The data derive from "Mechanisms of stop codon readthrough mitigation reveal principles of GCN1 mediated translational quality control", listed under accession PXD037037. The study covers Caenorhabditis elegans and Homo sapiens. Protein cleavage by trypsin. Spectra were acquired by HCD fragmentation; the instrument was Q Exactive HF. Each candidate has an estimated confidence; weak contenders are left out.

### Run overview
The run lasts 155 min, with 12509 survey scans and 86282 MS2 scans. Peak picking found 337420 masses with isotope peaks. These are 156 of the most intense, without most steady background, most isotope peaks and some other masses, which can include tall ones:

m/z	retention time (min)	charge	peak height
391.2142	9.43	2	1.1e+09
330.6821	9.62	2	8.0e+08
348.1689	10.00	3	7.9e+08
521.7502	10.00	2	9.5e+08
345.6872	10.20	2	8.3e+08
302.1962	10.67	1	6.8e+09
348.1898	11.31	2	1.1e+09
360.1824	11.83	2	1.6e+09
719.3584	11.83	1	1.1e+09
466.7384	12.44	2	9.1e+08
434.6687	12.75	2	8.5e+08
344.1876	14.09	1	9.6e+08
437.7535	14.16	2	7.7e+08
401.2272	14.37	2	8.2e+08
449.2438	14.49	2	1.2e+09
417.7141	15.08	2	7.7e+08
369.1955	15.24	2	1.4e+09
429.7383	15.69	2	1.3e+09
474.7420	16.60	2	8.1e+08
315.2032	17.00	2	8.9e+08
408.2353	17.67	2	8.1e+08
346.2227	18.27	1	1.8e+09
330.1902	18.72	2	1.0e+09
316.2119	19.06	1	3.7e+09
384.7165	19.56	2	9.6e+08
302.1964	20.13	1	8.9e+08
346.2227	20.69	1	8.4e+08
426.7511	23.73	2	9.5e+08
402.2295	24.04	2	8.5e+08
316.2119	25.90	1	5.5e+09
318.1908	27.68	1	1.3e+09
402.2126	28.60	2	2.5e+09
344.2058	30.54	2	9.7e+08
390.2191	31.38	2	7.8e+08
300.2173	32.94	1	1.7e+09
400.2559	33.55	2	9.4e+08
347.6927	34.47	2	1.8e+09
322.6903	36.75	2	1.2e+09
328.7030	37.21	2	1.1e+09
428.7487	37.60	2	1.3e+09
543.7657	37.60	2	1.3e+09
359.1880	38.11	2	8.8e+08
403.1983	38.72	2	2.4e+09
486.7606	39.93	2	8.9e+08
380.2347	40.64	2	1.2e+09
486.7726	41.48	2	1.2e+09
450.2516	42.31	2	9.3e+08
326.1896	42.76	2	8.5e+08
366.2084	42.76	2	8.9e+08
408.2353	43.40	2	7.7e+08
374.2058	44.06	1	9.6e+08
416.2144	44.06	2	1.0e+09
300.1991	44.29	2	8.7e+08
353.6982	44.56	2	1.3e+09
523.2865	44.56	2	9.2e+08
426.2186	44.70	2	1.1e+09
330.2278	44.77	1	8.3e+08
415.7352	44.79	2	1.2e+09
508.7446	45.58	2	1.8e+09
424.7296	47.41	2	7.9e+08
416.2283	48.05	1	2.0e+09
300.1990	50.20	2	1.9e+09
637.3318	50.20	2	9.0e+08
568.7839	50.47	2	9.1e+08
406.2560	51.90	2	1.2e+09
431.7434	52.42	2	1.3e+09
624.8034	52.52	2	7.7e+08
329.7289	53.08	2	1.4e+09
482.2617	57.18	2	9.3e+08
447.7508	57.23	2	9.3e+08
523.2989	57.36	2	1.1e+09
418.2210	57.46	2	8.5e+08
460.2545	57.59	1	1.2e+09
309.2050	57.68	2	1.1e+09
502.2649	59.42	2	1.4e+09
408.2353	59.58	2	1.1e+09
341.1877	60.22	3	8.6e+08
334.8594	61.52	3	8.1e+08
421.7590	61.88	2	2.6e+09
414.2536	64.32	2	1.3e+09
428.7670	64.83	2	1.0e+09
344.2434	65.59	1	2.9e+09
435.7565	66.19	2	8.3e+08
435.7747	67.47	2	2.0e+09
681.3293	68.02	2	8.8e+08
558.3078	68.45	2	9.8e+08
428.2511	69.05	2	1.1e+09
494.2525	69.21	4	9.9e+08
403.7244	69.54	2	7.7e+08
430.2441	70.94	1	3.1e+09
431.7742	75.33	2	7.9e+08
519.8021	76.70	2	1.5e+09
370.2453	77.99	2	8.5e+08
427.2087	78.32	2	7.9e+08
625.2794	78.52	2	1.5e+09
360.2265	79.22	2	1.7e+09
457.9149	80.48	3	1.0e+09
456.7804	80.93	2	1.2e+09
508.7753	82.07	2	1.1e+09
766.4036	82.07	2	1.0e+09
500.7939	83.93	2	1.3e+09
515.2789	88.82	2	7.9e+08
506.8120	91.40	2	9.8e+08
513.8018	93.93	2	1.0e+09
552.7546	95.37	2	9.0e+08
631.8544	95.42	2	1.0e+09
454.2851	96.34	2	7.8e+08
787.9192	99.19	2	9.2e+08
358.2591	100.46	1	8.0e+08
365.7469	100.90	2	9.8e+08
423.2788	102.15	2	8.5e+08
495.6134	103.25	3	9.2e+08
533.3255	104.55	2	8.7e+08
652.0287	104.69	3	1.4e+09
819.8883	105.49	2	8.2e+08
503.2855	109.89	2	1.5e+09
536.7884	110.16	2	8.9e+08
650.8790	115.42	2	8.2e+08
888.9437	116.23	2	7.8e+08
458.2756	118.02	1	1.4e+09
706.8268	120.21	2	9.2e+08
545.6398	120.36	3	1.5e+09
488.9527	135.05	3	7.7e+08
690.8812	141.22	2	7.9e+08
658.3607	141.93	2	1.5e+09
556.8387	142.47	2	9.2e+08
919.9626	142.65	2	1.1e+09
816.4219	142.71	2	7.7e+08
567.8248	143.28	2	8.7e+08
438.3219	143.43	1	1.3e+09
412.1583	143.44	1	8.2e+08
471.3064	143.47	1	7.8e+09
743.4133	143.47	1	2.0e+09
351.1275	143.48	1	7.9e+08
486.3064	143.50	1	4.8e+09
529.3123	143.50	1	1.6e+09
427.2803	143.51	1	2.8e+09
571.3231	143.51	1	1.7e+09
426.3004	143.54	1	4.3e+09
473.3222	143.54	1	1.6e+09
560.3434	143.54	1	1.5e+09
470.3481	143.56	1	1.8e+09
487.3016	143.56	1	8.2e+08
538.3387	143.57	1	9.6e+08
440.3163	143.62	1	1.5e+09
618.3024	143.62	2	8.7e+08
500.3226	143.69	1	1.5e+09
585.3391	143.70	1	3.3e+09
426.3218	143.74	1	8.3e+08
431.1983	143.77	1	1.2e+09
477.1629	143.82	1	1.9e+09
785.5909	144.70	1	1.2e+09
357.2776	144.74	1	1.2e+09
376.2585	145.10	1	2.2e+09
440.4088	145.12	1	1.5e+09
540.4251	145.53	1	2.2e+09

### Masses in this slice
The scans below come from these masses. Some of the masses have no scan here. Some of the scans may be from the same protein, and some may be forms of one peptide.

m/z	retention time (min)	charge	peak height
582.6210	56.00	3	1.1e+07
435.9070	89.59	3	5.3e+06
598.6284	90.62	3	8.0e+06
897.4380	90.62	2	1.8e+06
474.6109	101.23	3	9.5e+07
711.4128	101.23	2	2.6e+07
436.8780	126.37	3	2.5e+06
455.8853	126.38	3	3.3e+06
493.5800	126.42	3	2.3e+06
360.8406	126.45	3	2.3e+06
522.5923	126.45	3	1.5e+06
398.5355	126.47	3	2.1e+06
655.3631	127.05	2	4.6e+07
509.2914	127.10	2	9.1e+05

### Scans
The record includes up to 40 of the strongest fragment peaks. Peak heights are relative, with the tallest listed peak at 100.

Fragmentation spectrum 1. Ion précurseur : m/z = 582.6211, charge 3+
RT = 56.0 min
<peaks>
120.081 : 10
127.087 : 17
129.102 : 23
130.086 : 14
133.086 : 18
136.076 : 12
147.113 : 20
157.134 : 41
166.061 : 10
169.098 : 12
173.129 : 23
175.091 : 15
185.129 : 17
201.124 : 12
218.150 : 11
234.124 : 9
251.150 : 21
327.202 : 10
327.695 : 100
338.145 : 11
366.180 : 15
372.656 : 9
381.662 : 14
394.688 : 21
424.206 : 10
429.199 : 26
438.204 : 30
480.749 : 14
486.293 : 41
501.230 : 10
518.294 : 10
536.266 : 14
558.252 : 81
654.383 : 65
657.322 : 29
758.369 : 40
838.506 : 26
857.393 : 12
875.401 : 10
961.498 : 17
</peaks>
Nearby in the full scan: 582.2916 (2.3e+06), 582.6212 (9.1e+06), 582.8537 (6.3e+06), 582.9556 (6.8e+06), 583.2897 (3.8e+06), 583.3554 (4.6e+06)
Top hit: LHDLHGDSITVGAD[-18.0106]GEK (tentative); or LHDLHGDSITVGADGE[-18.0106]K (speculative)
Same sequence; the site is what is uncertain.
Protein: Small ribosomal subunit protein eS1 (rps-3A, P48154)
Peak labels for the leading candidate:
| m/z | ion |
|---|---|
| 558.252 | y6 |
| 758.369 | y8 |
| 438.204 | b8++ |
| 657.322 | y7 |
| 429.199 | b8-H2O++ |
| 129.102 | y1-H2O |
| 251.150 | b2 |
| 394.688 | b7++ |
| 147.113 | y1 |
| 366.180 | b3 |
| 130.086 | y1-NH3 |
| 536.266 | b10-H2O++ |
| 857.393 | b8-H2O |
| 875.401 | b8 |
| 501.230 | y5 |

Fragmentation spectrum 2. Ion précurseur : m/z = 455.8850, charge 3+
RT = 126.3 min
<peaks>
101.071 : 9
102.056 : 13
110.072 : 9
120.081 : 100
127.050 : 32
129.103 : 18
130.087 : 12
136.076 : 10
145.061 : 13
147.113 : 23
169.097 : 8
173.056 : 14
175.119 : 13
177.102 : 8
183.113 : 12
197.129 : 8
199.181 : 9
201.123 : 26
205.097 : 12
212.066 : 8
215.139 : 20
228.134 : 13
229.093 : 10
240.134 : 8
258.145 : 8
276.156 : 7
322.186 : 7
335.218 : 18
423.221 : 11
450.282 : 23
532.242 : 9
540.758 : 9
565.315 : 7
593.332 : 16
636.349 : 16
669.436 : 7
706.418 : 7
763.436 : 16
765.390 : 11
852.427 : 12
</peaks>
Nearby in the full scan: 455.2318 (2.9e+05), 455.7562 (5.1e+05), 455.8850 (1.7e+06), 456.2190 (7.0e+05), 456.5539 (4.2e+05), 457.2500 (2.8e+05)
Top hit: GDLNNSEADFRK (firm)
Protein: Small ribosomal subunit protein eS1 (rps-3A, P48154)
Peak labels:
| m/z | ion |
|---|---|
| 120.081 | immonium F |
| 147.113 | y1 |
| 450.282 | y3 |
| 129.103 | y1-H2O |
| 636.349 | y5 |
| 173.056 | b2 |
| 228.134 | internal LN |
| 145.061 | a2 |
| 102.056 | immonium E |
| 852.427 | y7 |
| 130.087 | y1-NH3 |
| 765.390 | y6 |
| 229.093 | internal NN |
| 540.758 | y9++ |
| 532.242 | y9-NH3++ |
| 258.145 | a3 |
| 565.315 | y4 |

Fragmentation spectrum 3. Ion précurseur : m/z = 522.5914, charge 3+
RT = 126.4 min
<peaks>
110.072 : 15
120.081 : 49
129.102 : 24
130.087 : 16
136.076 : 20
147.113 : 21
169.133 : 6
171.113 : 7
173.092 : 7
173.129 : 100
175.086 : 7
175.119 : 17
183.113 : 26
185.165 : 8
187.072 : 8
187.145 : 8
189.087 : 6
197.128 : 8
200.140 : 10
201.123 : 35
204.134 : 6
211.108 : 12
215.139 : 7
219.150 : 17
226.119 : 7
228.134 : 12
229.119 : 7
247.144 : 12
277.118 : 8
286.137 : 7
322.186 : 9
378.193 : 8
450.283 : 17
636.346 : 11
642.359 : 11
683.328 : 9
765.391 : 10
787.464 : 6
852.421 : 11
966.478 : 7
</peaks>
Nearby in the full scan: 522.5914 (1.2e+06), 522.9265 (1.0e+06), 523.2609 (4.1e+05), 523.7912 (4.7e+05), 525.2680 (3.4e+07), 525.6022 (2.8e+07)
Compared with scan 2, the neutral mass is about 200.12 Da heavier. Shared peaks include scan 2's y1, y3, y5, y6 and y7.
Top hit: SLGDLNNSEADFRK (firm)
Protein: Small ribosomal subunit protein eS1 (rps-3A, P48154)
Peak labels:
| m/z | ion |
|---|---|
| 173.129 | a2 |
| 120.081 | immonium F |
| 201.123 | b2 |
| 183.113 | b2-H2O |
| 129.102 | y1-H2O |
| 147.113 | y1 |
| 450.283 | y3 |
| 130.087 | y1-NH3 |
| 228.134 | internal LN |
| 636.346 | y5 |
| 852.421 | y7 |
| 200.140 | internal LN-CO |
| 765.391 | y6 |
| 683.328 | y12++ |
| 187.072 | internal AD |
| 229.119 | internal DL |
| 286.137 | internal LGD |
| 171.113 | internal LG |

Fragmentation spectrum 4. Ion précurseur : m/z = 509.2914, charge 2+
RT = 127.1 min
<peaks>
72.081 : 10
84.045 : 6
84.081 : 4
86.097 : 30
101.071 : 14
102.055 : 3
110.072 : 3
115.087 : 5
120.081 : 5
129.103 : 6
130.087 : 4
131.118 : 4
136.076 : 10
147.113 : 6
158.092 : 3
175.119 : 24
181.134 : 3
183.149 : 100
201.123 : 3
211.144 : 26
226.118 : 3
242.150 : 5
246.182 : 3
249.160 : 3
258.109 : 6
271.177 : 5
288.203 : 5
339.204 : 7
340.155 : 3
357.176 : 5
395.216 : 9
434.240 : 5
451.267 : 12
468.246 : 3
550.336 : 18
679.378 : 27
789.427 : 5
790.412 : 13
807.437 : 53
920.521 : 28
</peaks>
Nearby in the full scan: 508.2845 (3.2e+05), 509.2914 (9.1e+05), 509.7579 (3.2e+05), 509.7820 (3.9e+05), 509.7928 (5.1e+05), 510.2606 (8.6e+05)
Top hit: PLQEVYIR (firm)
Protein: Small ribosomal subunit protein eS1 (rps-3A, P48154)
Peak labels:
| m/z | ion |
|---|---|
| 183.149 | a2 |
| 807.437 | y6 |
| 86.097 | immonium L/I |
| 920.521 | y7 |
| 679.378 | y5 |
| 211.144 | b2 |
| 175.119 | y1 |
| 550.336 | y4 |
| 101.071 | immonium Q |
| 790.412 | y6-NH3 |
| 451.267 | y3 |
| 72.081 | immonium V |
| 136.076 | immonium Y |
| 395.216 | y6-H2O++ |
| 339.204 | b3 |
| 84.045 | immonium E-H2O |
| 258.109 | internal QE |
| 288.203 | y2 |
| 242.150 | internal LQ |
| 271.177 | y2-NH3 |
| 357.176 | internal QEV |
| 789.427 | y6-H2O |
| 434.240 | y3-NH3 |
| 102.055 | immonium E |
| 158.092 | y1-NH3 |
| 468.246 | b4 |

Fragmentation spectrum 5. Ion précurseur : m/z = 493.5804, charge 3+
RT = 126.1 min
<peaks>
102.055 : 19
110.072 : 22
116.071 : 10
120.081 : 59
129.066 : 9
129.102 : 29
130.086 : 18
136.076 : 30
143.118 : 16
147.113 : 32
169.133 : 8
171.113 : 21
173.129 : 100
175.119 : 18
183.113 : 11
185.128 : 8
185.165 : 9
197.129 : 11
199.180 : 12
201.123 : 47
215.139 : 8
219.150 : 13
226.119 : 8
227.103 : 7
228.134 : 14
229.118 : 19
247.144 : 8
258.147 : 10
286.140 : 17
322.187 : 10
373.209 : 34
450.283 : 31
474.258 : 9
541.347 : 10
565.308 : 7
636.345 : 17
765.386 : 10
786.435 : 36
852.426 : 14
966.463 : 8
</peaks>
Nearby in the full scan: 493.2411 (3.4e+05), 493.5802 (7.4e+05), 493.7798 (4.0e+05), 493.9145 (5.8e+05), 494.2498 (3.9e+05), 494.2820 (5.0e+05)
Against scan 3, this peptide measures about 87.03 Da lighter. The two peak together, so the shorter may have broken off the longer in the ion source. The peaks in common include that scan's y1, y3, y5, y6 and y7.
Top hit: LGDLNNSEADFRK (firm)
Protein: Small ribosomal subunit protein eS1 (rps-3A, P48154)
Peak labels:
| m/z | ion |
|---|---|
| 120.081 | immonium F |
| 147.113 | y1 |
| 450.283 | y3 |
| 129.102 | y1-H2O |
| 171.113 | b2 |
| 102.055 | immonium E |
| 130.086 | y1-NH3 |
| 636.345 | y5 |
| 286.140 | b3 |
| 143.118 | a2 |
| 852.426 | y7 |
| 258.147 | a3 |
| 765.386 | y6 |
| 966.463 | y8 |
| 565.308 | y4 |

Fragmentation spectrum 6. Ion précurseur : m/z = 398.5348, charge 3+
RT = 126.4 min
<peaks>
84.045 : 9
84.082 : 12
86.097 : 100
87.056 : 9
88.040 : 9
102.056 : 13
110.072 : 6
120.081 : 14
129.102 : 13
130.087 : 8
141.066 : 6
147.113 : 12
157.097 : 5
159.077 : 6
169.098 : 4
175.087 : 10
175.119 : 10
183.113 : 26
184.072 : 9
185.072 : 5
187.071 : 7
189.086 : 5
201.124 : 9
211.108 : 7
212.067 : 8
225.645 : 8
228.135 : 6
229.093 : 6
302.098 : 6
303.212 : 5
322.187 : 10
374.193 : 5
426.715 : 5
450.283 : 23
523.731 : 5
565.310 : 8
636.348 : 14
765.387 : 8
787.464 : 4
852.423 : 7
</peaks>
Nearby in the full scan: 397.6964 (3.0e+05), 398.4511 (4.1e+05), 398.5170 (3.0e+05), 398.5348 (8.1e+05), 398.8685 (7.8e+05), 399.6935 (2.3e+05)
Against scan 2, the neutral mass is about 172.05 Da lighter. Recurring here: that scan's y1, y3, y4, y5, y6 and y7.
Top hit: LNNSEADFRK (firm)
Protein: Small ribosomal subunit protein eS1 (rps-3A, P48154)
Peak labels:
| m/z | ion |
|---|---|
| 86.097 | immonium L/I |
| 450.283 | y3 |
| 636.348 | y5 |
| 120.081 | immonium F |
| 102.056 | immonium E |
| 129.102 | y1-H2O |
| 147.113 | y1 |
| 84.082 | immonium K-NH3 |
| 84.045 | immonium E-H2O |
| 87.056 | immonium N |
| 88.040 | immonium D |
| 565.310 | y4 |
| 225.645 | y3++ |
| 765.387 | y6 |
| 130.087 | y1-NH3 |
| 852.423 | y7 |
| 211.108 | b2-NH3 |
| 187.071 | internal AD |
| 159.077 | internal AD-CO |
| 228.135 | b2 |
| 229.093 | internal NN |
| 374.193 | y6-H2O++ |
| 303.212 | y2 |
| 426.715 | y7++ |

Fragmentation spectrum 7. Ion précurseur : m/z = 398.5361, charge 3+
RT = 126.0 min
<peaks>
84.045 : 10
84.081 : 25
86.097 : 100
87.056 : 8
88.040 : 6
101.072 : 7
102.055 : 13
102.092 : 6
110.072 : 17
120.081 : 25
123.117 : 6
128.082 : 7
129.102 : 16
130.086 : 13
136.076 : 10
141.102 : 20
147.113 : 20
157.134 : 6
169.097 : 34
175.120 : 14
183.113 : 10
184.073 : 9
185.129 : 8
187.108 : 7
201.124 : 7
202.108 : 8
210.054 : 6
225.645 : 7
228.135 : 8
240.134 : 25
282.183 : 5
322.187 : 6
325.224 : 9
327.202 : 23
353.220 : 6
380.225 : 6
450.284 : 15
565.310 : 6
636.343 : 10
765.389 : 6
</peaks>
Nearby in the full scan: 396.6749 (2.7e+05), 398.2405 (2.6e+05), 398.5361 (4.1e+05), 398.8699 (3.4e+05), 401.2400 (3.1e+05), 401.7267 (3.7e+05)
Same precursor as scan 6 and at about the same time. Shared peaks include that scan's b2, y1, y3, y3++, y4, y5 and y6.
Top hit: LNNSEADFRK (firm)
Protein: Small ribosomal subunit protein eS1 (rps-3A, P48154)
Peak labels:
| m/z | ion |
|---|---|
| 86.097 | immonium L/I |
| 120.081 | immonium F |
| 84.081 | immonium K-NH3 |
| 147.113 | y1 |
| 129.102 | y1-H2O |
| 450.284 | y3 |
| 102.055 | immonium E |
| 130.086 | y1-NH3 |
| 636.343 | y5 |
| 84.045 | immonium E-H2O |
| 87.056 | immonium N |
| 228.135 | b2 |
| 225.645 | y3++ |
| 565.310 | y4 |
| 88.040 | immonium D |
| 765.389 | y6 |

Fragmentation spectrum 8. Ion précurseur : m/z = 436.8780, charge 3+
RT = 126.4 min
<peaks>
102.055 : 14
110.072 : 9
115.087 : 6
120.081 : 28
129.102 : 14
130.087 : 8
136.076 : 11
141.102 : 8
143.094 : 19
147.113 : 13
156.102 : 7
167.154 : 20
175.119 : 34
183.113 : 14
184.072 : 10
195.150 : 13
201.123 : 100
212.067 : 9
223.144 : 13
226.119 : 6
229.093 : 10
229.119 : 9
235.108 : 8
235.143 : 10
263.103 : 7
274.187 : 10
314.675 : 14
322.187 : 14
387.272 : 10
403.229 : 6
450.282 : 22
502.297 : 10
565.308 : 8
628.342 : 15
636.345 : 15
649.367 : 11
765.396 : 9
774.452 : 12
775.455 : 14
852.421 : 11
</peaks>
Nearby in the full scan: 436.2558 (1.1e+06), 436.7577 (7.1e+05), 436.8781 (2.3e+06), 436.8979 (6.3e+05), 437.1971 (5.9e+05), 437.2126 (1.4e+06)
Relative to scan 2, the neutral mass is about 57.02 Da lighter. The two peak together, so the shorter may have broken off the longer in the ion source. Shared peaks include that scan's y1, y3, y4, y5, y6 and y7.
Top hit: DLNNSEADFRK (firm)
Protein: Small ribosomal subunit protein eS1 (rps-3A, P48154)
Peak labels:
| m/z | ion |
|---|---|
| 201.123 | a2 |
| 120.081 | immonium F |
| 450.282 | y3 |
| 636.345 | y5 |
| 129.102 | y1-H2O |
| 102.055 | immonium E |
| 147.113 | y1 |
| 852.421 | y7 |
| 229.119 | b2 |
| 765.396 | y6 |
| 565.308 | y4 |
| 130.087 | y1-NH3 |

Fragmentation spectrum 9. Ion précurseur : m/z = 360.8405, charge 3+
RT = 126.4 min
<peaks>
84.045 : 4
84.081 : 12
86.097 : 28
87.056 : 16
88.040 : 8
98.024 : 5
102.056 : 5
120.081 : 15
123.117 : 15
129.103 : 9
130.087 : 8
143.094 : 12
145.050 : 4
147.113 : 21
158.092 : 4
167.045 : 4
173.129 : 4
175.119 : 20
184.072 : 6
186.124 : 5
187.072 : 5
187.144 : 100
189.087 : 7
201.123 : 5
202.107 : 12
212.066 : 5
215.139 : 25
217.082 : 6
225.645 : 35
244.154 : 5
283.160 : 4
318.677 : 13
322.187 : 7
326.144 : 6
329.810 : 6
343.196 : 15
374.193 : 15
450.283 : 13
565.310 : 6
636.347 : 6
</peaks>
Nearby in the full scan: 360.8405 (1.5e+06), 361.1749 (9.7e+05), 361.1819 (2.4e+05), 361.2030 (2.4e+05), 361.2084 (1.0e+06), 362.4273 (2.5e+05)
Relative to scan 6, this peptide measures about 113.08 Da lighter. The peaks in common include scan 6's y1, y3, y3++, y4 and y5.
Top hit: NNSEADFRK (firm)
Protein: Small ribosomal subunit protein eS1 (rps-3A, P48154)
Peak labels:
| m/z | ion |
|---|---|
| 225.645 | y3++ |
| 147.113 | y1 |
| 87.056 | a1 |
| 120.081 | immonium F |
| 374.193 | y6-H2O++ |
| 318.677 | y5++ |
| 450.283 | y3 |
| 84.081 | immonium K-NH3 |
| 129.103 | y1-H2O |
| 130.087 | y1-NH3 |
| 88.040 | immonium D |
| 565.310 | y4 |
| 636.347 | y5 |
| 212.066 | b2-NH3 |
| 102.056 | immonium E |
| 283.160 | y4++ |
| 84.045 | immonium E-H2O |

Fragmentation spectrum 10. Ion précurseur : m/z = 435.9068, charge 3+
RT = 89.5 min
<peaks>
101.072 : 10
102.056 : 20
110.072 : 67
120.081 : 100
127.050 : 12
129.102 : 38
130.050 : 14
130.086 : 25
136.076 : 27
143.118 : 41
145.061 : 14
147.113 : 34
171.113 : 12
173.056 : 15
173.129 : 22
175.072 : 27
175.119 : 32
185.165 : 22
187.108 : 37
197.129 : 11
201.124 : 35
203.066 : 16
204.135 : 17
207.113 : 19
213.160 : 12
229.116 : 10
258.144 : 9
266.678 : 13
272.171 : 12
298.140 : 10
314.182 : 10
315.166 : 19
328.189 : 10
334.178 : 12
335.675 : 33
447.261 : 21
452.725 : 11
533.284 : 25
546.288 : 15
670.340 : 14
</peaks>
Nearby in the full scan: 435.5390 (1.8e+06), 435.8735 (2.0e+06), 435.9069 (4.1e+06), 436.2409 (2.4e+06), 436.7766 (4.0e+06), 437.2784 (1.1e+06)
Top hit: FK[+58.0055]LIAEDVQGK (fair)
Protein: Small ribosomal subunit protein eS1 (rps-3A, P48154), if the peptide is right
Peak labels:
| m/z | ion |
|---|---|
| 120.081 | immonium F |
| 129.102 | y1-H2O |
| 187.108 | y2-NH3 |
| 147.113 | y1 |
| 130.086 | y1-NH3 |
| 447.261 | b3 |
| 102.056 | immonium E |
| 315.166 | y3-NH3 |
| 204.135 | y2 |
| 546.288 | y5 |
| 334.178 | b2 |
| 314.182 | y3-H2O |
| 101.072 | immonium Q |

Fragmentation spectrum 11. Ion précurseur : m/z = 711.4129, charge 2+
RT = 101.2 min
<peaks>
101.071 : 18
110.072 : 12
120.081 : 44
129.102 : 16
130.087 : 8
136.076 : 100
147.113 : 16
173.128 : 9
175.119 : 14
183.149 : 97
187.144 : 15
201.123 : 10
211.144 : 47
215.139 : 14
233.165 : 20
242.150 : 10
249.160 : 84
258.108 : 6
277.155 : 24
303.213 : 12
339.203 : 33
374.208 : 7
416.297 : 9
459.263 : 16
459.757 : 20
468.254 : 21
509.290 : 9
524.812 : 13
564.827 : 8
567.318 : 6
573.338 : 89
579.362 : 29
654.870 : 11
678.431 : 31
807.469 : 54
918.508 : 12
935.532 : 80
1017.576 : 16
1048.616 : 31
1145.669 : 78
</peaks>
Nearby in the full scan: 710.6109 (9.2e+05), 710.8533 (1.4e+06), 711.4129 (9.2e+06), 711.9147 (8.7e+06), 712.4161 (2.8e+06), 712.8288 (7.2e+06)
Top hit: LYPLQEVYIRK (firm)
Protein: Small ribosomal subunit protein eS1 (rps-3A, P48154)
Peak labels:
| m/z | ion |
|---|---|
| 136.076 | immonium Y |
| 183.149 | internal PL-CO |
| 573.338 | y9++ |
| 249.160 | a2 |
| 935.532 | y7 |
| 1145.669 | y9 |
| 807.469 | y6 |
| 211.144 | internal PL |
| 339.203 | internal PLQ |
| 678.431 | y5 |
| 1048.616 | y8 |
| 579.362 | y4 |
| 277.155 | b2 |
| 459.757 | y7-NH3++ |
| 101.071 | immonium Q |
| 147.113 | y1 |
| 459.263 | y7-H2O++ |
| 129.102 | y1-H2O |
| 524.812 | y8++ |
| 303.213 | y2 |
| 918.508 | y7-NH3 |
| 654.870 | y10++ |
| 242.150 | internal LQ |
| 416.297 | y3 |
| 564.827 | y9-NH3++ |
| 130.087 | y1-NH3 |
| 374.208 | b3 |
| 258.108 | internal QE |
| 567.318 | internal PLQEV |

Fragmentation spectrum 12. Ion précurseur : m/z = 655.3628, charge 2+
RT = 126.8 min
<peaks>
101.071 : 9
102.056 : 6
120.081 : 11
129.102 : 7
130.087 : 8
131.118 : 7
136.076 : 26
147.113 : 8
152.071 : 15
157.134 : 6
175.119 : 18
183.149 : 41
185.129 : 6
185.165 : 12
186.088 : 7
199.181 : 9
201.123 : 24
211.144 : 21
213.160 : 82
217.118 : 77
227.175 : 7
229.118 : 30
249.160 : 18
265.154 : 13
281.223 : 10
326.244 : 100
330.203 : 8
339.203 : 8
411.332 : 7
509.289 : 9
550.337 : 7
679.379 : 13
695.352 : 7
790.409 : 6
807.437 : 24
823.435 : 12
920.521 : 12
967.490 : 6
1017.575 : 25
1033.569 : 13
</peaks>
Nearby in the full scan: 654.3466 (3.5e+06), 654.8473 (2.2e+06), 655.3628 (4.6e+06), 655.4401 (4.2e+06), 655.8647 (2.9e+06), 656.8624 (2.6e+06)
Top hit: LYP[+15.9949]LQEVYIR (tentative)
Protein: Small ribosomal subunit protein eS1 (rps-3A, P48154), if the peptide is right
Peak labels:
| m/z | ion |
|---|---|
| 136.076 | immonium Y |
| 807.437 | y6 |
| 175.119 | y1 |
| 249.160 | a2 |
| 1033.569 | y8 |
| 679.379 | y5 |
| 920.521 | y7 |
| 101.071 | immonium Q |
| 550.337 | y4 |
| 790.409 | y6-NH3 |
| 102.056 | immonium E |

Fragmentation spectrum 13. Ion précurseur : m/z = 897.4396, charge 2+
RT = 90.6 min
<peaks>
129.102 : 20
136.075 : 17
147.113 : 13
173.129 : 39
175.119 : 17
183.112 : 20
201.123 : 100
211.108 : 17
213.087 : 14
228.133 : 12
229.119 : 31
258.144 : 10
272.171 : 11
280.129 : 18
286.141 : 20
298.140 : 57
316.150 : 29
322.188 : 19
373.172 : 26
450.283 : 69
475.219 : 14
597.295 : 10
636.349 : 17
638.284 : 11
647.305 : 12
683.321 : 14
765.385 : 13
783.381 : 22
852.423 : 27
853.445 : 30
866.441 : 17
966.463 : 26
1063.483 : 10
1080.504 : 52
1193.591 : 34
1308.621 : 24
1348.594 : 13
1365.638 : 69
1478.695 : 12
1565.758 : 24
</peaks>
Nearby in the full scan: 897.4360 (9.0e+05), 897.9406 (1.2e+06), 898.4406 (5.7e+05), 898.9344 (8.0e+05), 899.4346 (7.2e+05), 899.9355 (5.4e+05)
Relative to scan 3, the neutral mass is about 228.11 Da heavier. Recurring here: scan 3's y1, y3, y5, y6, y7 and y12++.
Top hit: EVSLGDLNNSEADFRK (firm)
Protein: Small ribosomal subunit protein eS1 (rps-3A, P48154)
Peak labels:
| m/z | ion |
|---|---|
| 201.123 | a2 |
| 450.283 | y3 |
| 1365.638 | y12 |
| 298.140 | b3-H2O |
| 1080.504 | y9 |
| 1193.591 | y10 |
| 229.119 | b2 |
| 316.150 | b3 |
| 852.423 | y7 |
| 373.172 | internal SLGD |
| 966.463 | y8 |
| 1565.758 | y14 |
| 1308.621 | y11 |
| 783.381 | y14++ |
| 286.141 | internal LGD |
| 129.102 | y1-H2O |
| 211.108 | b2-H2O |
| 636.349 | y5 |
| 475.219 | y8-NH3++ |
| 683.321 | y12++ |
| 147.113 | y1 |
| 765.385 | y6 |
| 228.133 | internal LN |
| 597.295 | y10++ |
| 258.144 | internal SLG |
| 1063.483 | y9-NH3 |

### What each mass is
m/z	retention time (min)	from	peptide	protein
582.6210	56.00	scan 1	LHDLHGDSITVGAD[-18.0106]GEK (site uncertain)	rps-3A
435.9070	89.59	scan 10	FK[+58.0055]LIAEDVQGK (uncertain)	rps-3A, if the peptide is right
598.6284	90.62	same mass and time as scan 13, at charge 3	EVSLGDLNNSEADFRK	rps-3A
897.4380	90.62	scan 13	EVSLGDLNNSEADFRK	rps-3A
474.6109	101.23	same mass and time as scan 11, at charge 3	LYPLQEVYIRK	rps-3A
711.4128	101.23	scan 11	LYPLQEVYIRK	rps-3A
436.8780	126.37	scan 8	DLNNSEADFRK	rps-3A
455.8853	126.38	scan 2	GDLNNSEADFRK	rps-3A
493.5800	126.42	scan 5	LGDLNNSEADFRK	rps-3A
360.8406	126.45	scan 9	NNSEADFRK	rps-3A
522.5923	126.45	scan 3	SLGDLNNSEADFRK	rps-3A
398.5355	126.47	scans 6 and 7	LNNSEADFRK	rps-3A
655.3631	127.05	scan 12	LYP[+15.9949]LQEVYIR (only a guess)	rps-3A, if the peptide is right
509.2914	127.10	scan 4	PLQEVYIR	rps-3A

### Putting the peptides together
- Scans 1, 2, 3, 4, 5, 6, 7, 8, 9, 11 and 13: 10 peptides of Small ribosomal subunit protein eS1 (rps-3A, P48154). These scans cover residues 66-81, 202-212 and 226-242 of its 257 residues. Scans 10 and 12 may belong here too.